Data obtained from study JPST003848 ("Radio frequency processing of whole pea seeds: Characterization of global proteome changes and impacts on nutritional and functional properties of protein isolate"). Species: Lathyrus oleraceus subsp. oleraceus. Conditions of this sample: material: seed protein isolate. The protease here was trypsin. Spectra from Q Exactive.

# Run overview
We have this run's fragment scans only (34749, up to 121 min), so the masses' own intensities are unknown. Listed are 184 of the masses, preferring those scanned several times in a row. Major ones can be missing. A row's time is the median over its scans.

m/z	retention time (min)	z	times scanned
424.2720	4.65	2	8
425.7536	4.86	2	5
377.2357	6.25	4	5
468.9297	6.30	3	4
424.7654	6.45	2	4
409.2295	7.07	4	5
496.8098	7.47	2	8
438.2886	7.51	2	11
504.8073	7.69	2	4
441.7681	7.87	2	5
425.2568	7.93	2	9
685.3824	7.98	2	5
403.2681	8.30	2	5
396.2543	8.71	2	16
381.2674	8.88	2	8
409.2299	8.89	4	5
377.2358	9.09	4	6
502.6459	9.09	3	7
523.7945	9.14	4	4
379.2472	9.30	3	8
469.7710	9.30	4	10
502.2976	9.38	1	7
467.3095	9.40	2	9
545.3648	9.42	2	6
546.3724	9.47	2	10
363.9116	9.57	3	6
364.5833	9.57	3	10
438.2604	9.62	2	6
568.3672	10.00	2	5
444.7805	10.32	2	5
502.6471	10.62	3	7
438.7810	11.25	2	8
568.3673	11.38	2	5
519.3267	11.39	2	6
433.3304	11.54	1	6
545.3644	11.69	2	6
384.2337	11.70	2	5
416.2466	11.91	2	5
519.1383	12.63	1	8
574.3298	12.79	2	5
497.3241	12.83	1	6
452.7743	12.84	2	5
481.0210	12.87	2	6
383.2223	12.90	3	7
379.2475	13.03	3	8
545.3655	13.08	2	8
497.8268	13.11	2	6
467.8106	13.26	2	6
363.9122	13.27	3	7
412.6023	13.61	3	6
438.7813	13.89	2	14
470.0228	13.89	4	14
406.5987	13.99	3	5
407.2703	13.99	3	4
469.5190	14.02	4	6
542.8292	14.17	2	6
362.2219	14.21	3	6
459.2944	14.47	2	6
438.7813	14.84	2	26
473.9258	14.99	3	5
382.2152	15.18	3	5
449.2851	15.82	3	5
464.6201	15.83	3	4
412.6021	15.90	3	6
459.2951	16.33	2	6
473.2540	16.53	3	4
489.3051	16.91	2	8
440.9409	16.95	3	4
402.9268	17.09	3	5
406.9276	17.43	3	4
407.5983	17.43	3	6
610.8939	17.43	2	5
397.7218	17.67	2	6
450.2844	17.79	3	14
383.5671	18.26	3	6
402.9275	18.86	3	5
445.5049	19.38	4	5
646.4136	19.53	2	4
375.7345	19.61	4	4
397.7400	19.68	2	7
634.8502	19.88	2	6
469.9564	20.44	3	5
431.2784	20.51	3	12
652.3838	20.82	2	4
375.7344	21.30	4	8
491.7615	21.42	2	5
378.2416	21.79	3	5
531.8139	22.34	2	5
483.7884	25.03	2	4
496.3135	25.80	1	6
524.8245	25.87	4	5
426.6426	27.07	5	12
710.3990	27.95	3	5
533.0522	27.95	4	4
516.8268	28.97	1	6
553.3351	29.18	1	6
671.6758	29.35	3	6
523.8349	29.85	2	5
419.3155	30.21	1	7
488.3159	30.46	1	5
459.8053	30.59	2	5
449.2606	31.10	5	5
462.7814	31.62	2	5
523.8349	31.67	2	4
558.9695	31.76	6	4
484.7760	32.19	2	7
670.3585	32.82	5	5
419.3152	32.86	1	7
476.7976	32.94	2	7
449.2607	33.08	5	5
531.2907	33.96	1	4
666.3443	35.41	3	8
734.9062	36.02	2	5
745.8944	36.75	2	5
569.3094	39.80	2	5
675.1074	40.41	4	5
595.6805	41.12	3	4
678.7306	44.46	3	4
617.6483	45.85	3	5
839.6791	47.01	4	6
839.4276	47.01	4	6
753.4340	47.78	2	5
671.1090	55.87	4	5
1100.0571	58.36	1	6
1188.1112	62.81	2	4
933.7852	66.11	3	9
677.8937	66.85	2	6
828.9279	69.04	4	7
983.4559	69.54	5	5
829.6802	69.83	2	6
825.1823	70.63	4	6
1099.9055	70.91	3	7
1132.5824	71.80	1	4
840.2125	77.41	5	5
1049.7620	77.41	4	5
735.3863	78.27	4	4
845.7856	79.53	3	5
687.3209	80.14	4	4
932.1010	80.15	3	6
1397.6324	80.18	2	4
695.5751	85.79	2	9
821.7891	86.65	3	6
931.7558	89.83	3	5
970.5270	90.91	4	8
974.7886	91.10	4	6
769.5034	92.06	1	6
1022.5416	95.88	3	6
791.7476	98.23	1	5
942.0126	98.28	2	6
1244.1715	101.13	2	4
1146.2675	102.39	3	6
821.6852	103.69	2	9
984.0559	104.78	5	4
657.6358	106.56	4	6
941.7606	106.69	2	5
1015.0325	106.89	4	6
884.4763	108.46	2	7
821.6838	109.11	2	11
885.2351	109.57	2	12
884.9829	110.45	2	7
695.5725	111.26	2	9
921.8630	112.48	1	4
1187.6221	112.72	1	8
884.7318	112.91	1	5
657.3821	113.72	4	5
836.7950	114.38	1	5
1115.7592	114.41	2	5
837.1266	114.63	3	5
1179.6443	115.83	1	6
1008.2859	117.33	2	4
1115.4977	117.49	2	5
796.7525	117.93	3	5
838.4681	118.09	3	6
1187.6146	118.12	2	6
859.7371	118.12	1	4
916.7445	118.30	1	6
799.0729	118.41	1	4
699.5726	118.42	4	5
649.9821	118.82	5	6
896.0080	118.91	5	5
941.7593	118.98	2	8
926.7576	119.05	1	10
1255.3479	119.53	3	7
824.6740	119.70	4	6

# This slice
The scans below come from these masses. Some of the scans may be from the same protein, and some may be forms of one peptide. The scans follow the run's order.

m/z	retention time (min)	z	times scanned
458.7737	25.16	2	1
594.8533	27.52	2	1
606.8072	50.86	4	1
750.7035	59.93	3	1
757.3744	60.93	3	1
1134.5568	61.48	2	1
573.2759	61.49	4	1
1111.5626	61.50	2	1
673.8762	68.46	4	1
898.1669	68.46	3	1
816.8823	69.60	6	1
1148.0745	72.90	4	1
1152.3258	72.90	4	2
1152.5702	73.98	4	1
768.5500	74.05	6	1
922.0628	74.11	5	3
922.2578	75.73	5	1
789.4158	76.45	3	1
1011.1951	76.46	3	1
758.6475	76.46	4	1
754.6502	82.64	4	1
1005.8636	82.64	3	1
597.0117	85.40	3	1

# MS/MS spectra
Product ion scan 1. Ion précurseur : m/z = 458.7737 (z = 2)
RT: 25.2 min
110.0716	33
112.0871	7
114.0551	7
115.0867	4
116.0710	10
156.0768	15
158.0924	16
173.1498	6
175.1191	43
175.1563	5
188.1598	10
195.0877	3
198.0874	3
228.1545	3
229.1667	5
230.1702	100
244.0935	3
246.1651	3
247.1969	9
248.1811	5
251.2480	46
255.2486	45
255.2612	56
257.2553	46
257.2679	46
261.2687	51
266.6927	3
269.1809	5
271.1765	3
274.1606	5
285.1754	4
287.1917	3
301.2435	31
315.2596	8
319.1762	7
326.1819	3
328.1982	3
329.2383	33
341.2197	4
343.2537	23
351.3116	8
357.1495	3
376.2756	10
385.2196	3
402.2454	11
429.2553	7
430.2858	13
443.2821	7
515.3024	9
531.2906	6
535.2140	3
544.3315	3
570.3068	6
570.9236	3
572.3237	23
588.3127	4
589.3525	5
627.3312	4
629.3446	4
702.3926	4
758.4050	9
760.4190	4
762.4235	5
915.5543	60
Interpreted peaks: 175.12 [y1], 402.25 [y4], 531.29 [y5], 588.31 [y6], 329.24 [b1], 515.30 [b3], 572.32 [b4], 158.09 [y1-NH3], 328.20 [y3-NH3], 385.22 [y4-NH3], 301.24 [a1], 544.33 [a4], 244.09 [int GEG], 112.09 [imm. R-NH3], 230.17 [intact tag]
Ranked matches:
#1 [+229.1629]-VGEGAVR, 85%

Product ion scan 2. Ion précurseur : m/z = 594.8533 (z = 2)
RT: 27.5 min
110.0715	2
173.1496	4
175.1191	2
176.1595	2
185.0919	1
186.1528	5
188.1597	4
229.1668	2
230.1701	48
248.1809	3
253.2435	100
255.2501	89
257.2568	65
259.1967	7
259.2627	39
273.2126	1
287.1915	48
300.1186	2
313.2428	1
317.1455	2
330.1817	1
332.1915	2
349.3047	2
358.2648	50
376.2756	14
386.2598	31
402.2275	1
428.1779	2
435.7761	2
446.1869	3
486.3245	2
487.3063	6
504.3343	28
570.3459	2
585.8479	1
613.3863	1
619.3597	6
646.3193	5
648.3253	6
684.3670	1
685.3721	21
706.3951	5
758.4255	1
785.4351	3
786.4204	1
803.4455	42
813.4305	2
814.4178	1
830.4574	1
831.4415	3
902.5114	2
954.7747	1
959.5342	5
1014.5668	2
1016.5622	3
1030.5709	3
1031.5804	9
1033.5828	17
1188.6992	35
Interpreted peaks: 376.28 [y1], 504.33 [y2], 619.36 [y3], 706.40 [y4], 803.45 [y5], 402.23 [y5^2], 902.51 [y6], 287.19 [b1], 386.26 [b2], 570.35 [b4], 685.37 [b5], 813.43 [b6], 486.32 [y2-H2O], 487.31 [y2-NH3], 785.44 [y5-H2O], 786.42 [y5-NH3], 259.20 [a1], 358.26 [a2], 585.85 [p-H2O^2], 1188.70 [p], 300.12 [int PSD], 428.18 [int PSDQ], 230.17 [intact tag]
Ranked matches:
#1 [+229.1629]-GVPSDQK[+229.1629], 99%

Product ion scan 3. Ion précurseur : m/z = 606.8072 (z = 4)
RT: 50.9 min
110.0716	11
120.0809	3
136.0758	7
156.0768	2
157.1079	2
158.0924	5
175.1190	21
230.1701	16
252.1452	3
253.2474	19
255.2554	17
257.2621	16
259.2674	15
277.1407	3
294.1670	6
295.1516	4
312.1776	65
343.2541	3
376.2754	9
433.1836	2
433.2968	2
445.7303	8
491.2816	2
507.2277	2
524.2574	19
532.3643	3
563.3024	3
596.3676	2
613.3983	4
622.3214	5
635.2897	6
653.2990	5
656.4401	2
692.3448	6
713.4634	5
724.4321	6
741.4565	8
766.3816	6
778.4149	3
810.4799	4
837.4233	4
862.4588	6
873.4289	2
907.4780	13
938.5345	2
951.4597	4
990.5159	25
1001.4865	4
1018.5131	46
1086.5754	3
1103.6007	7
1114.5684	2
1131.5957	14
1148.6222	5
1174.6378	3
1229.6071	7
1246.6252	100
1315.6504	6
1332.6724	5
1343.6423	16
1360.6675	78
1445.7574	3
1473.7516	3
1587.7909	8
Interpreted peaks: 175.12 [y1], 312.18 [y2], 524.26 [y4], 653.30 [y5], 766.38 [y6], 837.42 [y7], 951.46 [y8], 613.40 [b3], 741.46 [b4], 445.73 [b5^2], 1018.51 [b6], 1131.60 [b7], 1246.63 [b8], 1360.67 [b9], 1473.75 [b10], 1587.79 [b11], 157.11 [y1-H2O], 158.09 [y1-NH3], 294.17 [y2-H2O], 295.15 [y2-NH3], 507.23 [y4-NH3], 635.29 [y5-H2O], 596.37 [b3-NH3], 724.43 [b4-NH3], 873.43 [b5-NH3], 1001.49 [b6-NH3], 1114.57 [b7-NH3], 1229.61 [b8-NH3], 1343.64 [b9-NH3], 713.46 [a4], 990.52 [a6], 1103.60 [a7], 1332.67 [a9], 1445.76 [a10], 110.07 [imm. H], 230.17 [intact tag]
Ranked matches:
#1 [+229.1629]-RLNQC[+45.9877]QLDNINALEPDHR, 90%

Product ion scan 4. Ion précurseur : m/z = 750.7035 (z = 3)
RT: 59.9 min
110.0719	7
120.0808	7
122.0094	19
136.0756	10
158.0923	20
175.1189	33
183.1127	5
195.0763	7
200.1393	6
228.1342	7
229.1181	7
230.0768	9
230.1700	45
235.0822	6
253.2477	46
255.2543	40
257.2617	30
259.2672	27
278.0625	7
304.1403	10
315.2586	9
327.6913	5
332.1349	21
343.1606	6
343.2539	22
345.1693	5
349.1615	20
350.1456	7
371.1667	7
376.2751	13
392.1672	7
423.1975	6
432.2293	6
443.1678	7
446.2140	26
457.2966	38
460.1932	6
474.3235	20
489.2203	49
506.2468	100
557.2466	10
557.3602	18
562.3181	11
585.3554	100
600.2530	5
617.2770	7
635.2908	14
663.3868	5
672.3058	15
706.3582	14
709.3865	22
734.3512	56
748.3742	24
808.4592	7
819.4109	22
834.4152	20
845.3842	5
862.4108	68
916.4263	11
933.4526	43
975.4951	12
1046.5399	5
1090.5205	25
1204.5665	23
Interpreted peaks: 175.12 [y1], 506.25 [y4], 635.29 [y5], 748.37 [y6], 819.41 [y7], 933.45 [y8], 1046.54 [y9], 343.25 [b1], 457.30 [b2], 585.36 [b3], 734.35 [b4], 862.41 [b5], 975.50 [b6], 1090.52 [b7], 1204.57 [b8], 158.09 [y1-NH3], 392.17 [y3-NH3], 489.22 [y4-NH3], 617.28 [y5-H2O], 916.43 [y8-NH3], 845.38 [b5-NH3], 315.26 [a1], 557.36 [a3], 706.36 [a4], 834.42 [a5], 195.08 [int PD[-18.0106]], 200.14 [int NI-CO], 228.13 [int NI], 229.12 [int LD], 230.08 [int DN], 235.08 [int D[-18.0106]H], 278.06 [int QC[+45.9877]], 332.13 [int PD[-18.0106]H], 343.16 [int LDN], 110.07 [imm. H], 230.17 [intact tag]
Ranked matches:
#1 [+229.1629]-LNQC[+45.9877]QLDNINALEPD[-18.0106]HR, 40%

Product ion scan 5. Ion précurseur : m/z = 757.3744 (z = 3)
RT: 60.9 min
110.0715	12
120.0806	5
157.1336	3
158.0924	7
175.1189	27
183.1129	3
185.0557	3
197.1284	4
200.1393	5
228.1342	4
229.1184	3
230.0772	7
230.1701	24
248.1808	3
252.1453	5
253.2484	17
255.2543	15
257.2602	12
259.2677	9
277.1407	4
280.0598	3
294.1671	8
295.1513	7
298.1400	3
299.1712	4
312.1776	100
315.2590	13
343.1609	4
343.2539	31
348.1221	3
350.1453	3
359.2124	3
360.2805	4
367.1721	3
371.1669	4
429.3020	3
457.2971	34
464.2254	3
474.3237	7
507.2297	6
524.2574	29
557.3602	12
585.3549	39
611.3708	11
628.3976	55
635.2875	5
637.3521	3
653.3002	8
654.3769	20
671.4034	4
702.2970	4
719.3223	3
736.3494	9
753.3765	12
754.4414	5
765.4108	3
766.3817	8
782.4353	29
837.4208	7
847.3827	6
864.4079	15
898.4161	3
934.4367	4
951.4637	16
Interpreted peaks: 175.12 [y1], 312.18 [y2], 524.26 [y4], 653.30 [y5], 766.38 [y6], 837.42 [y7], 951.46 [y8], 343.25 [b1], 457.30 [b2], 585.35 [b3], 736.35 [b4], 864.41 [b5], 158.09 [y1-NH3], 294.17 [y2-H2O], 295.15 [y2-NH3], 507.23 [y4-NH3], 635.29 [y5-H2O], 934.44 [y8-NH3], 719.32 [b4-NH3], 847.38 [b5-NH3], 315.26 [a1], 429.30 [a2], 557.36 [a3], 200.14 [int NI-CO], 228.13 [int NI], 229.12 [int LD], 230.08 [int DN], 280.06 [int QC[+47.9847]], 299.17 [int INA], 343.16 [int LDN], 350.15 [int PDH], 110.07 [imm. H], 230.17 [intact tag]
Ranked matches:
#1 [+229.1629]-LNQC[+47.9847]QLDNINALEPDHR, 40%

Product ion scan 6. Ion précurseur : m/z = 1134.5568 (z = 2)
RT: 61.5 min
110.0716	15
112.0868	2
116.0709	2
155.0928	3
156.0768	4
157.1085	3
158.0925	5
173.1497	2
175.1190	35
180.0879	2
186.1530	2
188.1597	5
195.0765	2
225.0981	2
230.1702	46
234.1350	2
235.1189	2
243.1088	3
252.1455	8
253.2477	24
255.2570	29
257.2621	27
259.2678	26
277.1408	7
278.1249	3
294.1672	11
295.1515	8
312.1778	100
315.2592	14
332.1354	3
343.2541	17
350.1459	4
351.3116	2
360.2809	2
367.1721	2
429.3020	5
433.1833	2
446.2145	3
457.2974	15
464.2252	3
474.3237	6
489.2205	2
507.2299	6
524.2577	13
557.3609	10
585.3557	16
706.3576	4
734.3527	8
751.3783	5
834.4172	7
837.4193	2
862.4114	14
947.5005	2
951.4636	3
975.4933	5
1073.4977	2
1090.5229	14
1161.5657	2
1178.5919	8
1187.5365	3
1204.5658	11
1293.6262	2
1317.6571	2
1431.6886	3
Compared with scan 3, this peptide measures about 156.10 Da lighter. Shared peaks include that scan's y1, y2, y4, y7 and y8. Shifted by that mass: scan 3's b3 to 457.30 (b2 here), b4 to 585.36 (b3 here), b6 to 862.41 (b5 here), b7 to 975.49 (b6 here), b8 to 1090.52 (b7 here).
Interpreted peaks: 175.12 [y1], 312.18 [y2], 524.26 [y4], 837.42 [y7], 951.46 [y8], 1178.59 [y10], 1293.63 [y11], 343.25 [b1], 457.30 [b2], 585.36 [b3], 734.35 [b4], 862.41 [b5], 975.49 [b6], 1090.52 [b7], 1204.57 [b8], 1317.66 [b9], 1431.69 [b10], 157.11 [y1-H2O], 158.09 [y1-NH3], 294.17 [y2-H2O], 295.15 [y2-NH3], 507.23 [y4-NH3], 1161.57 [y10-NH3], 1073.50 [b7-NH3], 1187.54 [b8-NH3], 315.26 [a1], 429.30 [a2], 557.36 [a3], 706.36 [a4], 834.42 [a5], 947.50 [a6], 243.11 [int NQ], 350.15 [int PDH], 110.07 [imm. H], 112.09 [imm. R-NH3], 230.17 [intact tag]
Ranked matches:
#1 [+229.1629]-LNQC[+45.9877]QLDNINALEPDHR, 90%

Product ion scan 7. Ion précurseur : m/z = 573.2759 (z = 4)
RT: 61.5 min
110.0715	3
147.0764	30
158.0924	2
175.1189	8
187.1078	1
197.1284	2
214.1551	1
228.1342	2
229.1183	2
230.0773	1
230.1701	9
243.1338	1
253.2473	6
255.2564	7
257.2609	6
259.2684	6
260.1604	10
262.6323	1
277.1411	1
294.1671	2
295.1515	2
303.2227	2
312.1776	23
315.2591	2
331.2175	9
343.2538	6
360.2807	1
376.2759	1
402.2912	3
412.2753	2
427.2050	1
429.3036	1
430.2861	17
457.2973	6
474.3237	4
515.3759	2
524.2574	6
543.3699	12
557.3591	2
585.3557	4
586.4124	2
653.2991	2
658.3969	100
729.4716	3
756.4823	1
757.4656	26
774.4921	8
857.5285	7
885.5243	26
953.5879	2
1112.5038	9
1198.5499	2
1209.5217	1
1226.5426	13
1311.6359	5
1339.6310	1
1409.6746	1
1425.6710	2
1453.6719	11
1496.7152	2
Interpreted peaks: 175.12 [y1], 312.18 [y2], 427.21 [y3], 524.26 [y4], 262.63 [y4^2], 653.30 [y5], 343.25 [b1], 457.30 [b2], 585.36 [b3], 1112.50 [b7], 1226.54 [b8], 1339.63 [b9], 1453.67 [b10], 158.09 [y1-NH3], 294.17 [y2-H2O], 295.15 [y2-NH3], 1209.52 [b8-NH3], 315.26 [a1], 429.30 [a2], 557.36 [a3], 1198.55 [a8], 1311.64 [a9], 1425.67 [a10], 110.07 [imm. H], 230.17 [intact tag]
Ranked matches:
#1 [+229.1629]-LNQC[+45.9877]QLDNINALEPDHR and a sodium ion in place of a proton (+21.982 Da), position not fixed by the fragments, 40%

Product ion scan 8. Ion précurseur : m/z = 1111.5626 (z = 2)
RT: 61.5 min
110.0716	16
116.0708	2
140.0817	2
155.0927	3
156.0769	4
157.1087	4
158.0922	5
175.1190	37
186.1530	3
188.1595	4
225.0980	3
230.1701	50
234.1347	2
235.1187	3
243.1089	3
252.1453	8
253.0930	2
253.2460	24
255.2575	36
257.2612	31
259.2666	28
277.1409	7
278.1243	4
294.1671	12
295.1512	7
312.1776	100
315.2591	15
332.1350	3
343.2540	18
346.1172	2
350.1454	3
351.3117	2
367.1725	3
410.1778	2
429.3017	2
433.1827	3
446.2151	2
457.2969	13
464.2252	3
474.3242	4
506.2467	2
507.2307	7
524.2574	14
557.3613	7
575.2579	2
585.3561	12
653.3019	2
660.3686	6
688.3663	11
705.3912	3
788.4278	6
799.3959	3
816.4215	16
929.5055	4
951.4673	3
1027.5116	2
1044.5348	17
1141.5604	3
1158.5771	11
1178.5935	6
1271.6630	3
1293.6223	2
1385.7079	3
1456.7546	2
Compared with scan 6, the neutral mass is about 45.99 Da lighter. Recurring here: scan 6's b2, b3, y1, y2, y4, y8, y10 and y11. Shifted by that mass: that scan's b4 to 688.37, b5 to 816.42, b6 to 929.51, b7 to 1044.53, b8 to 1158.58.
Interpreted peaks: 175.12 [y1], 312.18 [y2], 524.26 [y4], 653.30 [y5], 951.47 [y8], 1178.59 [y10], 1293.62 [y11], 343.25 [b1], 457.30 [b2], 585.36 [b3], 688.37 [b4], 816.42 [b5], 929.51 [b6], 1044.53 [b7], 1158.58 [b8], 1271.66 [b9], 1385.71 [b10], 1456.75 [b11], 157.11 [y1-H2O], 158.09 [y1-NH3], 294.17 [y2-H2O], 295.15 [y2-NH3], 410.18 [y3-NH3], 506.25 [y4-H2O], 507.23 [y4-NH3], 799.40 [b5-NH3], 1027.51 [b7-NH3], 1141.56 [b8-NH3], 315.26 [a1], 429.30 [a2], 557.36 [a3], 660.37 [a4], 788.43 [a5], 225.10 [int DH-CO], 243.11 [int NQ], 253.09 [int DH], 346.12 [int NQC], 350.15 [int PDH], 110.07 [imm. H], 230.17 [intact tag]
Ranked matches:
#1 [+229.1629]-LNQCQLDNINALEPDHR, 90%

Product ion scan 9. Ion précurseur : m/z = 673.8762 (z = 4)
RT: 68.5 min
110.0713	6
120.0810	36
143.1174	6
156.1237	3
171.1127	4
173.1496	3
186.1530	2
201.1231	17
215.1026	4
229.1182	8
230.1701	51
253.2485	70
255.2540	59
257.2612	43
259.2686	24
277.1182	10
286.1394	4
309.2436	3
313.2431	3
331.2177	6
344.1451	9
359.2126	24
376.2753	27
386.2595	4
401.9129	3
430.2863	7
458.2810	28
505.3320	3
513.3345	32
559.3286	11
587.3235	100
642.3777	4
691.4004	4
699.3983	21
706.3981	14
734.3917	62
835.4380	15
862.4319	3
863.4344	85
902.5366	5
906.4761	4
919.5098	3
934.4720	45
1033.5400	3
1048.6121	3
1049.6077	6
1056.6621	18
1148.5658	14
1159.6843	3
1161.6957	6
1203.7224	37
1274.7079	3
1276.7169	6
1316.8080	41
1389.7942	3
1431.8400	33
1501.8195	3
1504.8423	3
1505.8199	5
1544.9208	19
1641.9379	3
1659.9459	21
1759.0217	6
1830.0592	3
Interpreted peaks: 376.28 [y1], 513.33 [y2], 642.38 [y3], 699.40 [y4], 1056.66 [y5], 1203.72 [y6], 401.91 [y6^3], 1316.81 [y7], 1431.84 [y8], 1544.92 [y9], 1659.95 [y10], 1759.02 [y11], 1830.06 [y12], 359.21 [b1], 458.28 [b2], 587.32 [b3], 734.39 [b4], 863.43 [b5], 934.47 [b6], 1033.54 [b7], 1148.57 [b8], 1641.94 [y10-H2O], 331.22 [a1], 430.29 [a2], 559.33 [a3], 706.40 [a4], 835.44 [a5], 906.48 [a6], 143.12 [int AV-CO], 171.11 [int AV], 201.12 [int VE-CO], 215.10 [int VD], 229.12 [int VE], 277.12 [int EF], 286.14 [int AVD], 344.15 [int DID], 505.33 [int FK[+229.1629]], 691.40 [int FK[+229.1629]GE], 110.07 [imm. H], 120.08 [imm. F], 230.17 [intact tag]
Ranked matches:
#1 [+229.1629]-EVEFEAVDIDIFK[+229.1629]GEHK[+229.1629], 99%

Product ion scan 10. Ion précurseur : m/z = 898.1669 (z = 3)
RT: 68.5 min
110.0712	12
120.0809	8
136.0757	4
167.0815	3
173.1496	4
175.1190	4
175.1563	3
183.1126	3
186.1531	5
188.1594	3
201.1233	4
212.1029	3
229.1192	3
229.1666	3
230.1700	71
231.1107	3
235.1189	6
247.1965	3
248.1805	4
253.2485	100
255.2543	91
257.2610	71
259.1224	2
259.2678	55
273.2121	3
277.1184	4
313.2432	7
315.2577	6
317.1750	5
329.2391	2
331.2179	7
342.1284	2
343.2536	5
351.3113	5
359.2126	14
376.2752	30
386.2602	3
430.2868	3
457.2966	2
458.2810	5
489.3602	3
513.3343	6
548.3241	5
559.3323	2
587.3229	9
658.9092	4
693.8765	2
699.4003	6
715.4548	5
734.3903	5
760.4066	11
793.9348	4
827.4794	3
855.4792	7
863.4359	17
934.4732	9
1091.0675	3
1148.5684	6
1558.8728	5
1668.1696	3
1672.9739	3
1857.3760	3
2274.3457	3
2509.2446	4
Same neutral mass as scan 9, at another charge and at about the same time. Recurring here: that scan's b3, b4, b5, b6, b8, y1, y2 and y4.
Interpreted peaks: 376.28 [y1], 513.33 [y2], 699.40 [y4], 658.91 [y7^2], 359.21 [b1], 458.28 [b2], 587.32 [b3], 734.39 [b4], 863.44 [b5], 934.47 [b6], 1148.57 [b8], 331.22 [a1], 430.29 [a2], 559.33 [a3], 110.07 [imm. H], 120.08 [imm. F], 230.17 [intact tag]
Ranked matches:
#1 [+229.1629]-EVEFEAVDIDIFK[+229.1629]GEHK[+229.1629], 99%

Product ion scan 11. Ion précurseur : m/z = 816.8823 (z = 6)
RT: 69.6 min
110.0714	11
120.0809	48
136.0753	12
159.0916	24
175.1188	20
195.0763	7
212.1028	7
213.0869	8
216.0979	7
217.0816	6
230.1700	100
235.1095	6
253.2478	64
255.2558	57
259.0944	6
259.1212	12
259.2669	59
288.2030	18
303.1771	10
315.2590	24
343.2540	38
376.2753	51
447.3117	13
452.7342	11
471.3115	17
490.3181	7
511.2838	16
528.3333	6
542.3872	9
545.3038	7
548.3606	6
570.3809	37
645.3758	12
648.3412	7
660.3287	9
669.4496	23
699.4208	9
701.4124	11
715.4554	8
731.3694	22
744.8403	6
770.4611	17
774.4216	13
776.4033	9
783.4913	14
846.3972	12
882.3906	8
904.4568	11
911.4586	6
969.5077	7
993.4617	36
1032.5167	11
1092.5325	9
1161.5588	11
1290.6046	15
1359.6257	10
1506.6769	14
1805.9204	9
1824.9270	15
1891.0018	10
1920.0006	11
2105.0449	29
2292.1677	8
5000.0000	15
Interpreted peaks: 376.28 [y1], 447.31 [y2], 548.36 [y3], 645.38 [y4], 774.42 [y5], 511.28 [b3], 648.34 [b4], 776.40 [b5], 904.46 [b6], 452.73 [b6^2], 1032.52 [b7], 1161.56 [b8], 1290.60 [b9], 1506.68 [b11], 882.39 [b13^2], 1359.63 [b10-H2O], 744.84 [b11-H2O^2], 110.07 [imm. H], 120.08 [imm. F], 230.17 [intact tag]
Ranked matches:
#1 [+229.1629]-SGHHQQQEESEEQNEGNSVLSGFSSEFLAQTFNTEED[-18.0106]TAK[+229.1629], 30%

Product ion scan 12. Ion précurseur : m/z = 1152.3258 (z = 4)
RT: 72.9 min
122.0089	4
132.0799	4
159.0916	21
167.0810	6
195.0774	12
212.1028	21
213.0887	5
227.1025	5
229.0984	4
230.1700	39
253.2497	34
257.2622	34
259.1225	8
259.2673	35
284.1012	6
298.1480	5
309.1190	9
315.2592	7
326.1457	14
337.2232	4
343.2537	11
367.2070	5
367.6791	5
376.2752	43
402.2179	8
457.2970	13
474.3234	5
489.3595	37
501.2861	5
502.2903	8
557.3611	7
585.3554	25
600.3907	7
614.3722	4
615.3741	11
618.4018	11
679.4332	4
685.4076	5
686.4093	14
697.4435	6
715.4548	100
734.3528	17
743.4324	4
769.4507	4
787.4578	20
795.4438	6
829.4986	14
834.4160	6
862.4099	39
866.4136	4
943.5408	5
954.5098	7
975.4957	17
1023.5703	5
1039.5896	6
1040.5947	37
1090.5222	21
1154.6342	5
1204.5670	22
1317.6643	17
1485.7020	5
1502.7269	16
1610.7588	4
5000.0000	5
Against scan 6, this peptide measures about 2338.18 Da heavier. Shared peaks include that scan's b1, b2, b3, b4, b5, b6, b7 and b8.
Interpreted peaks: 376.28 [y1], 489.36 [y2], 618.40 [y3], 715.45 [y4], 829.50 [y5], 943.54 [y6], 1040.59 [y7], 1154.63 [y8], 343.25 [b1], 457.30 [b2], 585.36 [b3], 734.35 [b4], 862.41 [b5], 975.50 [b6], 1090.52 [b7], 1204.57 [b8], 1502.73 [b11], 600.39 [y3-H2O], 697.44 [y4-H2O], 1023.57 [y7-NH3], 1485.70 [b11-NH3], 315.26 [a1], 557.36 [a3], 834.42 [a5], 212.10 [int NP], 213.09 [int PD], 227.10 [int EP], 326.15 [int NPN], 159.09 [imm. W], 230.17 [intact tag]
Ranked matches:
#1 [+229.1629]-LNQC[+45.9877]QLDNINALEPDHRVESEAGLTETWNPNNPELK[+229.1629], 90%

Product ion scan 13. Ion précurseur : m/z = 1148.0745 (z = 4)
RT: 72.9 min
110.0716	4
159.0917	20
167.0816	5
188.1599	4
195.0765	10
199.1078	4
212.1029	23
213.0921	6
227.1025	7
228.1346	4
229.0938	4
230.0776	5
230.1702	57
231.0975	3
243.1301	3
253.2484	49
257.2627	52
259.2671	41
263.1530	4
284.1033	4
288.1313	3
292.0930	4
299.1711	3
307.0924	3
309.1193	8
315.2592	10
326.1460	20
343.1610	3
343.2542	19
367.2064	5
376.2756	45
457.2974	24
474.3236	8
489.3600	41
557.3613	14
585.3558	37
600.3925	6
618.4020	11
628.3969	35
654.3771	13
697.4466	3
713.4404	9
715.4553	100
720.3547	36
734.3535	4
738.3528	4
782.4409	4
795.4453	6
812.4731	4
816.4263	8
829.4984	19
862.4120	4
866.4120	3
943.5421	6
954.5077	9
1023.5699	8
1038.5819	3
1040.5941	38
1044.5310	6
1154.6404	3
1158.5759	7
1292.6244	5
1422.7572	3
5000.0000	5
Interpreted peaks: 376.28 [y1], 489.36 [y2], 618.40 [y3], 715.46 [y4], 829.50 [y5], 943.54 [y6], 1040.59 [y7], 1154.64 [y8], 343.25 [b1], 457.30 [b2], 585.36 [b3], 734.35 [b4], 862.41 [b5], 600.39 [y3-H2O], 697.45 [y4-H2O], 812.47 [y5-NH3], 1023.57 [y7-NH3], 315.26 [a1], 557.36 [a3], 199.11 [int EP-CO], 212.10 [int NP], 227.10 [int EP], 228.13 [int NI], 229.09 [int NN], 230.08 [int DN], 231.10 [int TE], 326.15 [int NPN], 343.16 [int LDN], 110.07 [imm. H], 159.09 [imm. W], 230.17 [intact tag]
Ranked matches:
#1 [+229.1629]-LNQC[+45.9877]QLDNIN[-17.0265]ALEPDHRVESEAGLTETWNPNNPELK[+229.1629], 20%
#2 [+229.1629]-LNQC[+45.9877]QLDN[-17.0265]INALEPDHRVESEAGLTETWNPNNPELK[+229.1629], 10%
The fragments leave the site open.

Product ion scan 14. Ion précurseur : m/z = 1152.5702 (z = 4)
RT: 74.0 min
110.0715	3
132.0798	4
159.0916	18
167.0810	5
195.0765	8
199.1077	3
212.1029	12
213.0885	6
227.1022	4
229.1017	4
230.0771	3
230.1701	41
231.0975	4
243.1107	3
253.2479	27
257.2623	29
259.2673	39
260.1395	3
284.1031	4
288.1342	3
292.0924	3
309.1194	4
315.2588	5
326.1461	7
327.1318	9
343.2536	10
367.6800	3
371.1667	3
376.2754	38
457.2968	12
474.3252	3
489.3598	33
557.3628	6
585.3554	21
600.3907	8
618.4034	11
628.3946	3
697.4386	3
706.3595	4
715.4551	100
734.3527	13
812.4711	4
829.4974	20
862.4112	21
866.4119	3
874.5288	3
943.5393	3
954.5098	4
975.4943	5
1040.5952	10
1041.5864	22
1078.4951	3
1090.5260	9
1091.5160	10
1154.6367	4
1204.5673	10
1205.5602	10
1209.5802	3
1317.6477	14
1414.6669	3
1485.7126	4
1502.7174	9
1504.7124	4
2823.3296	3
Interpreted peaks: 376.28 [y1], 489.36 [y2], 618.40 [y3], 715.46 [y4], 829.50 [y5], 943.54 [y6], 1040.60 [y7], 1154.64 [y8], 343.25 [b1], 457.30 [b2], 585.36 [b3], 734.35 [b4], 862.41 [b5], 975.49 [b6], 1090.53 [b7], 1204.57 [b8], 1317.65 [b9], 1502.72 [b11], 600.39 [y3-H2O], 697.44 [y4-H2O], 812.47 [y5-NH3], 1414.67 [b10-NH3], 1485.71 [b11-NH3], 315.26 [a1], 557.36 [a3], 706.36 [a4], 199.11 [int EP-CO], 212.10 [int NP], 213.09 [int PD], 227.10 [int EP], 230.08 [int DN], 231.10 [int TE], 243.11 [int NQ], 260.14 [int TW-CO], 288.13 [int TW], 326.15 [int NPN], 110.07 [imm. H], 159.09 [imm. W], 230.17 [intact tag], 1205.56 [b8 iso1]
Ranked matches:
#1 [+229.1629]-LNQC[+45.9877]QLDNINALEPDHRVESEAGLTETWNPNNPELK[+229.1629] via the M+1 peak, 25%
#2 [+229.1629]-LNQC[+45.9877]QLDNIN[+0.9840]ALEPDHRVESEAGLTETWNPNNPELK[+229.1629], 15%
A deamidated peptide is hard to tell from a heavier isotope of the unmodified one.

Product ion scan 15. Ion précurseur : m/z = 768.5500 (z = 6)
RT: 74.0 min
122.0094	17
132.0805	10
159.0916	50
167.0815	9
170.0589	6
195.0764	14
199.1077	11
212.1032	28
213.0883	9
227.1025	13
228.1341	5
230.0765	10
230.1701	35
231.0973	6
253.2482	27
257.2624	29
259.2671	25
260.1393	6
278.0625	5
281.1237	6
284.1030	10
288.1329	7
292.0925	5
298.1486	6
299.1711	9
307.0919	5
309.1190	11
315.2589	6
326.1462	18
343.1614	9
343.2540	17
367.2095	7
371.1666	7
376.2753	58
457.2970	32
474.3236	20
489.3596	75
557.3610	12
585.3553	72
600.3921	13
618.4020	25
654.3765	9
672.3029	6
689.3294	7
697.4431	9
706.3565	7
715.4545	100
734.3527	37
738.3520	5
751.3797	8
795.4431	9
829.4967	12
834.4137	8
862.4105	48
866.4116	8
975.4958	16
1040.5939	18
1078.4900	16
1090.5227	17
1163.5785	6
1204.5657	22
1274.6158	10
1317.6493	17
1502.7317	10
Same neutral mass as scan 12, at another charge. Recurring here: that scan's b8, b11, y1, y2, y3, y4, y5 and y7.
Interpreted peaks: 376.28 [y1], 489.36 [y2], 618.40 [y3], 715.45 [y4], 829.50 [y5], 1040.59 [y7], 343.25 [b1], 457.30 [b2], 585.36 [b3], 734.35 [b4], 862.41 [b5], 975.50 [b6], 1090.52 [b7], 1204.57 [b8], 1317.65 [b9], 1502.73 [b11], 600.39 [y3-H2O], 697.44 [y4-H2O], 1274.62 [b20-NH3^2], 315.26 [a1], 557.36 [a3], 706.36 [a4], 834.41 [a5], 199.11 [int EP-CO], 212.10 [int NP], 213.09 [int PD], 227.10 [int EP], 228.13 [int NI], 230.08 [int DN], 231.10 [int TE], 260.14 [int TW-CO], 278.06 [int QC[+45.9877]], 288.13 [int TW], 299.17 [int INA], 326.15 [int NPN], 343.16 [int LDN], 159.09 [imm. W], 230.17 [intact tag]
Ranked matches:
#1 [+229.1629]-LNQC[+45.9877]QLDNINALEPDHRVESEAGLTETWNPNNPELK[+229.1629], 90%

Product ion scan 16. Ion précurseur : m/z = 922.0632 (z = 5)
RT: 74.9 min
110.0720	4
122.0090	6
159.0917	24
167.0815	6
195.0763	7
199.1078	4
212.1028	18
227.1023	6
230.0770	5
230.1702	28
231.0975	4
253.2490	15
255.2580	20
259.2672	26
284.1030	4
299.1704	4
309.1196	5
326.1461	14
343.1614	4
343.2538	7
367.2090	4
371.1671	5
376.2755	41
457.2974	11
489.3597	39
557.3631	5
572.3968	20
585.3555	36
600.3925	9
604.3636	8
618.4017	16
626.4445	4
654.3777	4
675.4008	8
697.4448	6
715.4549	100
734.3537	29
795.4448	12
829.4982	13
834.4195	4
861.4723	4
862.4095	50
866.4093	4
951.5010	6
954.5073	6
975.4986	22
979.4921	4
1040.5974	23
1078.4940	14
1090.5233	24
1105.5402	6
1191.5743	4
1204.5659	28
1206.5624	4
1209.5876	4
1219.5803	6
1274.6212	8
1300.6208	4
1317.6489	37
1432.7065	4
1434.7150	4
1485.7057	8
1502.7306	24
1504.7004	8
Same neutral mass as scan 12, at another charge, but 2 min later. The peaks in common include scan 12's b8, b11, y1, y2, y3, y4, y5 and y7.
Interpreted peaks: 376.28 [y1], 489.36 [y2], 618.40 [y3], 715.45 [y4], 829.50 [y5], 1040.60 [y7], 343.25 [b1], 457.30 [b2], 585.36 [b3], 734.35 [b4], 862.41 [b5], 975.50 [b6], 1090.52 [b7], 1204.57 [b8], 1317.65 [b9], 1502.73 [b11], 600.39 [y3-H2O], 697.44 [y4-H2O], 1300.62 [b9-NH3], 1485.71 [b11-NH3], 1274.62 [b20-NH3^2], 557.36 [a3], 834.42 [a5], 199.11 [int EP-CO], 212.10 [int NP], 227.10 [int EP], 230.08 [int DN], 231.10 [int TE], 299.17 [int INA], 326.15 [int NPN], 343.16 [int LDN], 110.07 [imm. H], 159.09 [imm. W], 230.17 [intact tag]
Ranked matches:
#1 [+229.1629]-LNQC[+45.9877]QLDNINALEPDHRVESEAGLTETWNPNNPELK[+229.1629], 90%

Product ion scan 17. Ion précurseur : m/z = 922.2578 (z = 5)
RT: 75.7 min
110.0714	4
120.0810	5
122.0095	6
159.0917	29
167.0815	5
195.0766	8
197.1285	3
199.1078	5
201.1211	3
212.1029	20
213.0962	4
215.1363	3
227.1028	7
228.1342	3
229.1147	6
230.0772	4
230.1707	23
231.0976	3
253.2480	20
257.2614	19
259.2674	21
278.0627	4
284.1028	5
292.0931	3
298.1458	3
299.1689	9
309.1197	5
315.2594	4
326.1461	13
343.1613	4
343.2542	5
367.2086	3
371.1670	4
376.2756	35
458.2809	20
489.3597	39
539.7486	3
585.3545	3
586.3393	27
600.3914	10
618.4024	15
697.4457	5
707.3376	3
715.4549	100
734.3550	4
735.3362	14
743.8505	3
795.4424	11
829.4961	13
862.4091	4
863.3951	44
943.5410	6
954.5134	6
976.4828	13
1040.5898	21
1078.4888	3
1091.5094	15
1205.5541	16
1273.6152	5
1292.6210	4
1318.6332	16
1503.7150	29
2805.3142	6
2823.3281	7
Relative to scan 16, this peptide measures about 0.97 Da heavier. The peaks in common include that scan's b1, y1, y2, y3, y4, y5 and y7. Shifted by that mass: that scan's b2 to 458.28, b3 to 586.34, b4 to 735.34, b5 to 863.40, b6 to 976.48.
Interpreted peaks: 376.28 [y1], 489.36 [y2], 618.40 [y3], 715.45 [y4], 829.50 [y5], 943.54 [y6], 1040.59 [y7], 343.25 [b1], 458.28 [b2], 586.34 [b3], 735.34 [b4], 863.40 [b5], 976.48 [b6], 1091.51 [b7], 1205.55 [b8], 1318.63 [b9], 1503.72 [b11], 2823.33 [b23], 600.39 [y3-H2O], 697.45 [y4-H2O], 2805.31 [b23-H2O], 315.26 [a1], 707.34 [a4], 199.11 [int EP-CO], 212.10 [int NP], 227.10 [int EP], 228.13 [int NI], 230.08 [int DN], 231.10 [int TE], 278.06 [int QC[+45.9877]], 299.17 [int INA], 326.15 [int NPN], 343.16 [int LDN], 734.36 [int PDHRVE], 110.07 [imm. H], 159.09 [imm. W], 230.17 [intact tag]
Ranked matches:
#1 [+229.1629]-LN[+0.9840]QC[+45.9877]QLDNINALEPDHRVESEAGLTETWNPNNPELK[+229.1629], 90%

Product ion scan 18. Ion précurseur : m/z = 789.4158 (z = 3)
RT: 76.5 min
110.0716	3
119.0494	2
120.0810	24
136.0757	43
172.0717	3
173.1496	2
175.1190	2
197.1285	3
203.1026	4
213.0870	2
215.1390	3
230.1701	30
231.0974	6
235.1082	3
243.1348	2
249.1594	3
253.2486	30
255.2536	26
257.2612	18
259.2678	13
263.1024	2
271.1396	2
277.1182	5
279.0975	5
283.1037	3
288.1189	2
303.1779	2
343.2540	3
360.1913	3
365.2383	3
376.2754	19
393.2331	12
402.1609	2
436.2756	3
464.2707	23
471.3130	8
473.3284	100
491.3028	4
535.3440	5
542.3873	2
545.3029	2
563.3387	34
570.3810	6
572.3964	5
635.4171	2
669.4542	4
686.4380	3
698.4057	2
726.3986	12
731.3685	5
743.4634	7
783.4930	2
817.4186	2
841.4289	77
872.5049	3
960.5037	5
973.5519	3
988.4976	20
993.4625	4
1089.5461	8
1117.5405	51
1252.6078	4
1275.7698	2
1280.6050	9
Interpreted peaks: 376.28 [y1], 473.33 [y2], 572.40 [y3], 686.44 [y4], 743.46 [y5], 872.50 [y6], 973.55 [y7], 393.23 [b1], 464.27 [b2], 563.34 [b3], 726.40 [b4], 841.43 [b5], 988.50 [b6], 1117.54 [b7], 1280.61 [b8], 365.24 [a1], 436.28 [a2], 535.34 [a3], 698.41 [a4], 960.50 [a6], 1089.55 [a7], 1252.61 [a8], 172.07 [int GN], 197.13 [int VP], 203.10 [int TE-CO], 213.09 [int TE-H2O], 215.14 [int LT], 231.10 [int TE], 235.11 [int DF-CO], 263.10 [int DF], 271.14 [int GNV], 277.12 [int FE], 279.10 [int YD], 288.12 [int TEG], 402.16 [int TEGN], 120.08 [imm. F], 136.08 [imm. Y], 230.17 [intact tag]
Ranked matches:
#1 [+229.1629]-YAVYDFEYLTEGNVPK[+229.1629], 99%

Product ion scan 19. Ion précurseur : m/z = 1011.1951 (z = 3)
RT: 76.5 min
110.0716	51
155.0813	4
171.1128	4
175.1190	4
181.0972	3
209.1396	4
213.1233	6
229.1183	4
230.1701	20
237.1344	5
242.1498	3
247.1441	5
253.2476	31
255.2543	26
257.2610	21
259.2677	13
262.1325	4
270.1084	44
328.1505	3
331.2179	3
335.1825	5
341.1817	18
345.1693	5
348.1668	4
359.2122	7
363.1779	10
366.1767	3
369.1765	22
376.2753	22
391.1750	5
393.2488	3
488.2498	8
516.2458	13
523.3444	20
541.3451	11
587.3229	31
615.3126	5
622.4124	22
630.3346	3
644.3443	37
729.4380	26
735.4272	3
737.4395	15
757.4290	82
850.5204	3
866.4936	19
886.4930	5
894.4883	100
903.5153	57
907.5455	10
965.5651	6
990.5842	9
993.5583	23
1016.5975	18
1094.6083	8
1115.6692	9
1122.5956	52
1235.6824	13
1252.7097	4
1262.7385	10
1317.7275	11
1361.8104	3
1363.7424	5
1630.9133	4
Interpreted peaks: 376.28 [y1], 523.34 [y2], 622.41 [y3], 737.44 [y4], 850.52 [y5], 907.55 [y6], 359.21 [b1], 587.32 [b3], 644.34 [b4], 757.43 [b5], 894.49 [b6], 993.56 [b7], 1122.60 [b8], 1235.68 [b9], 1363.74 [b10], 990.58 [y7-CH4SO], 1317.73 [y10-CH4SO], 331.22 [a1], 729.44 [a5], 866.49 [a6], 965.57 [a7], 1094.61 [a8], 171.11 [int GI], 209.14 [int HV-CO], 229.12 [int LD], 237.13 [int HV], 242.15 [int LQ], 247.14 [int VF], 328.15 [int PTE], 348.17 [int HVE-H2O], 366.18 [int HVE], 110.07 [imm. H], 230.17 [intact tag]
Ranked matches:
#1 [+229.1629]-ELDGIHVELQATDPTEM[+15.9949]GLDVFK[+229.1629], 99%

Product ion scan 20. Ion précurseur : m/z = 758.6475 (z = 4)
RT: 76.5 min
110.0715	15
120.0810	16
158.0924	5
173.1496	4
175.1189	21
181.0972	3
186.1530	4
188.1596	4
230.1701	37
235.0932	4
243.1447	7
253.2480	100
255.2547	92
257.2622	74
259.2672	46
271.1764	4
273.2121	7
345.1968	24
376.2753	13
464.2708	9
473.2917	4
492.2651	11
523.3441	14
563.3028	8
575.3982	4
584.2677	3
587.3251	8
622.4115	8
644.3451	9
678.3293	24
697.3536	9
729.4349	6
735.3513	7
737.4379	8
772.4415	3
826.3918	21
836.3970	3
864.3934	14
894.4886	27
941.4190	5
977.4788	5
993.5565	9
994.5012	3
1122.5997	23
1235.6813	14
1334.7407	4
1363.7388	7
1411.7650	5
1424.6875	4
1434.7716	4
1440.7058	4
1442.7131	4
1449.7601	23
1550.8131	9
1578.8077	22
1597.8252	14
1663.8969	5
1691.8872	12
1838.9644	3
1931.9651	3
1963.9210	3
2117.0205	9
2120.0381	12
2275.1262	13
Same neutral mass as scan 19, at another charge and at about the same time. The peaks in common include scan 19's b7, b8, b9, b10, y1, y2, y3 and y4.
Interpreted peaks: 376.28 [y1], 523.34 [y2], 622.41 [y3], 737.44 [y4], 587.33 [b3], 644.35 [b4], 894.49 [b6], 993.56 [b7], 1122.60 [b8], 1235.68 [b9], 1363.74 [b10], 1434.77 [b11], 110.07 [imm. H], 120.08 [imm. F], 230.17 [intact tag]
Ranked matches:
#1 [+229.1629]-ELDGIHVELQATDPTEM[+15.9949]GLDVFK[+229.1629], 99%

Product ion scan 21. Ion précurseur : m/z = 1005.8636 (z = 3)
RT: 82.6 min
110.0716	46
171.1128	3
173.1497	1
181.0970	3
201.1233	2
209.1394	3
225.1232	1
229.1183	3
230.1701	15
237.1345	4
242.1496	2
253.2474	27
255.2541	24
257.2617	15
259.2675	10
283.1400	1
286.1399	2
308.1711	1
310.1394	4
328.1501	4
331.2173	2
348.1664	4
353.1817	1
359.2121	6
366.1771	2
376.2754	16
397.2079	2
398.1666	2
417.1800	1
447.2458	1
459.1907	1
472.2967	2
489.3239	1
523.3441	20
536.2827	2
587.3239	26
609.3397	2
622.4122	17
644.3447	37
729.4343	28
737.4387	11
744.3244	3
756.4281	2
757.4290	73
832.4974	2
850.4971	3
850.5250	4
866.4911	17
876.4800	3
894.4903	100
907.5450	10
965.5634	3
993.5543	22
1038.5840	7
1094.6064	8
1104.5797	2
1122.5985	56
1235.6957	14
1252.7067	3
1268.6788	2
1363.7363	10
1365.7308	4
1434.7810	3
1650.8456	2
Compared with scan 20, this peptide measures about 15.99 Da lighter. Shared peaks include that scan's b7, b8, b10, b11, y1, y2, y3 and y4.
Interpreted peaks: 376.28 [y1], 523.34 [y2], 622.41 [y3], 737.44 [y4], 850.53 [y5], 907.55 [y6], 1038.58 [y7], 1268.68 [y9], 1365.73 [y10], 359.21 [b1], 472.30 [b2], 587.32 [b3], 644.34 [b4], 757.43 [b5], 894.49 [b6], 993.55 [b7], 1122.60 [b8], 1363.74 [b10], 1434.78 [b11], 1650.85 [b13], 876.48 [b6-H2O], 1104.58 [b8-H2O], 609.34 [b9-H2O^2], 331.22 [a1], 729.43 [a5], 866.49 [a6], 965.56 [a7], 1094.61 [a8], 171.11 [int GI], 201.12 [int LD-CO], 209.14 [int HV-CO], 229.12 [int LD], 237.13 [int HV], 242.15 [int LQ], 286.14 [int LDG], 308.17 [int GIH], 310.14 [int PTE-H2O], 328.15 [int PTE], 348.17 [int HVE-H2O], 366.18 [int HVE], 417.18 [int MGLD], 459.19 [int PTEM], 110.07 [imm. H], 230.17 [intact tag]
Ranked matches:
#1 [+229.1629]-ELDGIHVELQATDPTEMGLDVFK[+229.1629], 99%

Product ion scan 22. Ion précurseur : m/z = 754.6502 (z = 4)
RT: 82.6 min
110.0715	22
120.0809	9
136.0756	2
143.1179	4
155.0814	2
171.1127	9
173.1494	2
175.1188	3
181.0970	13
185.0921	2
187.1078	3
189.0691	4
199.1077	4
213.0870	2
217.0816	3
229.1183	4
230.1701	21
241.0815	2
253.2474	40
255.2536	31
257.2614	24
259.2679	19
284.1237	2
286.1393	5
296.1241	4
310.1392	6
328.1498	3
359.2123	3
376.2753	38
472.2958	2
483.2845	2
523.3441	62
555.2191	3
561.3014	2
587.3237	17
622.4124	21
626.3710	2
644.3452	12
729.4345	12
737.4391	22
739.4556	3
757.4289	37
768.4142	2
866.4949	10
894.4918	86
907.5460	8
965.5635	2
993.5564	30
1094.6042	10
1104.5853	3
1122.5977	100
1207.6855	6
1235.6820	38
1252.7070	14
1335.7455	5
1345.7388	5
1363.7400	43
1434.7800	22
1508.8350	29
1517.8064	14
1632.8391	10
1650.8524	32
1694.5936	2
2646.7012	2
The same neutral mass as scan 21, in a different charge state and at about the same time. Recurring here: that scan's b10, b11, b13, y1, y2, y3, y4 and y6.
Interpreted peaks: 376.28 [y1], 523.34 [y2], 622.41 [y3], 737.44 [y4], 907.55 [y6], 359.21 [b1], 472.30 [b2], 587.32 [b3], 644.35 [b4], 757.43 [b5], 894.49 [b6], 993.56 [b7], 1122.60 [b8], 1235.68 [b9], 1363.74 [b10], 1434.78 [b11], 768.41 [b12^2], 1650.85 [b13], 1104.59 [b8-H2O], 1345.74 [b10-H2O], 1517.81 [b12-H2O], 1632.84 [b13-H2O], 729.43 [a5], 866.49 [a6], 965.56 [a7], 1094.60 [a8], 1207.69 [a9], 1335.75 [a10], 143.12 [int GI-CO], 171.11 [int GI], 181.10 [int PT-H2O], 185.09 [int DP-CO], 189.07 [int MG], 199.11 [int PT], 213.09 [int DP], 217.08 [int TD], 229.12 [int LD], 286.14 [int LDG], 310.14 [int PTE-H2O], 328.15 [int PTE], 110.07 [imm. H], 120.08 [imm. F], 230.17 [intact tag]
Ranked matches:
#1 [+229.1629]-ELDGIHVELQATDPTEMGLDVFK[+229.1629], 99%

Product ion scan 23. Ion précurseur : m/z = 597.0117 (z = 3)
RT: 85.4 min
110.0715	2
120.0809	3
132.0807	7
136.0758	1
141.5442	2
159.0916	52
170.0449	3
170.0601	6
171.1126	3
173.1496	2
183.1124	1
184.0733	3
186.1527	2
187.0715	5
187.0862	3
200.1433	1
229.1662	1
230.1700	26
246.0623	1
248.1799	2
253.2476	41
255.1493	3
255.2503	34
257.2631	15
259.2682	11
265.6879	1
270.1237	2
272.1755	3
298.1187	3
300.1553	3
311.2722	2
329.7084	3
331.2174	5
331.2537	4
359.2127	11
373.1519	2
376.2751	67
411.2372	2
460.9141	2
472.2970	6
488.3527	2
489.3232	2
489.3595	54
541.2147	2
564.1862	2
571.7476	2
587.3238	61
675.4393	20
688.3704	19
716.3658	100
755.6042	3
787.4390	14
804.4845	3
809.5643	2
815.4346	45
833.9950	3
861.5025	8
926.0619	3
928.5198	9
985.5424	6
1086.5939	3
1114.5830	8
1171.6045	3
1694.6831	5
Interpreted peaks: 376.28 [y1], 489.36 [y2], 675.44 [y3], 804.48 [y4], 861.50 [y5], 359.21 [b1], 472.30 [b2], 587.32 [b3], 716.37 [b4], 815.43 [b5], 928.52 [b6], 985.54 [b7], 1114.58 [b8], 329.71 [y3-NH3^2], 331.22 [a1], 688.37 [a4], 787.44 [a5], 1086.59 [a8], 171.11 [int LG], 187.07 [int GE], 300.16 [int LGE], 373.15 [int GEW], 159.09 [imm. W], 230.17 [intact tag]
Ranked matches:
#1 [+229.1629]-ELDEVLGEWLK[+229.1629], 99%

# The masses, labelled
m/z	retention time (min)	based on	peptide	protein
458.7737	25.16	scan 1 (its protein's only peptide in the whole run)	[+229.1629]-VGEGAVR	1-phosphatidylinositol 4-kinase (A0A9D4YKH0) (rests on one peptide)
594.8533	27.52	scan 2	[+229.1629]-GVPSDQK[+229.1629]	glutathione transferase (A0A9D5AFS8)
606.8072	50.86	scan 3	[+229.1629]-RLNQC[+45.9877]QLDNINALEPDHR	a variant or close relative of LEGJ
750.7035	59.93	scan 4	[+229.1629]-LNQC[+45.9877]QLDNINALEPD[-18.0106]HR (only a guess)	a variant or close relative of LEGJ, if the peptide is right
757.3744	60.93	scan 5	[+229.1629]-LNQC[+47.9847]QLDNINALEPDHR (only a guess)	a variant or close relative of LEGJ, if the peptide is right
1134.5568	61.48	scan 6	[+229.1629]-LNQC[+45.9877]QLDNINALEPDHR	a variant or close relative of LEGJ
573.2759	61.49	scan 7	[+229.1629]-LNQC[+45.9877]QLDNINALEPDHR plus a sodium ion in place of a proton (+21.982 Da), site not determined (only a guess)	a variant or close relative of LEGJ, if the peptide is right
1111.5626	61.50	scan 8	[+229.1629]-LNQCQLDNINALEPDHR	a variant or close relative of LEGJ
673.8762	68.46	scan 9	[+229.1629]-EVEFEAVDIDIFK[+229.1629]GEHK[+229.1629]	glutathione transferase (A0A9D5AFS8)
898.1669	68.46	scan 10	[+229.1629]-EVEFEAVDIDIFK[+229.1629]GEHK[+229.1629]	glutathione transferase (A0A9D5AFS8)
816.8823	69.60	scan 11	[+229.1629]-SGHHQQQEESEEQNEGNSVLSGFSSEFLAQTFNTEED[-18.0106]TAK[+229.1629] (only a guess)	a variant or close relative of LEGJ, if the peptide is right
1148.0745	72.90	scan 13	[+229.1629]-LNQC[+45.9877]QLDNIN[-17.0265]ALEPDHRVESEAGLTETWNPNNPELK[+229.1629] (only a guess)	a variant or close relative of LEGJ, if the peptide is right
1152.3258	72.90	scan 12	[+229.1629]-LNQC[+45.9877]QLDNINALEPDHRVESEAGLTETWNPNNPELK[+229.1629]	a variant or close relative of LEGJ
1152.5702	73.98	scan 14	[+229.1629]-LNQC[+45.9877]QLDNINALEPDHRVESEAGLTETWNPNNPELK[+229.1629] via the M+1 peak (only a guess)	a variant or close relative of LEGJ, if the peptide is right
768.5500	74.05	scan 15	[+229.1629]-LNQC[+45.9877]QLDNINALEPDHRVESEAGLTETWNPNNPELK[+229.1629]	a variant or close relative of LEGJ
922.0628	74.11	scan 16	[+229.1629]-LNQC[+45.9877]QLDNINALEPDHRVESEAGLTETWNPNNPELK[+229.1629]	a variant or close relative of LEGJ
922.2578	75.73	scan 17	[+229.1629]-LN[+0.9840]QC[+45.9877]QLDNINALEPDHRVESEAGLTETWNPNNPELK[+229.1629]	a variant or close relative of LEGJ
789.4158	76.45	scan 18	[+229.1629]-YAVYDFEYLTEGNVPK[+229.1629]	Actin-depolymerizing factor 2 (A0A9D5BNR1)
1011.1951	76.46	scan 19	[+229.1629]-ELDGIHVELQATDPTEM[+15.9949]GLDVFK[+229.1629]	Actin-depolymerizing factor 2 (A0A9D5BNR1)
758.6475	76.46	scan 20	[+229.1629]-ELDGIHVELQATDPTEM[+15.9949]GLDVFK[+229.1629]	Actin-depolymerizing factor 2 (A0A9D5BNR1)
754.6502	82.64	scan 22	[+229.1629]-ELDGIHVELQATDPTEMGLDVFK[+229.1629]	Actin-depolymerizing factor 2 (A0A9D5BNR1)
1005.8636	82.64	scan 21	[+229.1629]-ELDGIHVELQATDPTEMGLDVFK[+229.1629]	Actin-depolymerizing factor 2 (A0A9D5BNR1)
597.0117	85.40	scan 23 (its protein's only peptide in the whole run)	[+229.1629]-ELDEVLGEWLK[+229.1629]	Cytochrome P450 (A0A9D5BGF8) (rests on one peptide)

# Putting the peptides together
- Scans 2, 9 and 10: 2 peptides of glutathione transferase (KIW84_055426, A0A9D5AFS8). These scans cover residues 24-40 and 114-120 of its 205 residues.
- Scans 3, 6, 8, 12, 15, 16 and 17: 3 peptides of Legumin J (LEGJ, P05692) or of its close relatives. Scans 4, 5, 7, 11, 13 and 14 may belong here too.
- Scans 18, 19, 20, 21 and 22: 2 peptides of Actin-depolymerizing factor 2 (KIW84_014675, A0A9D5BNR1). These scans cover residues 74-89 and 120-142 of its 146 residues.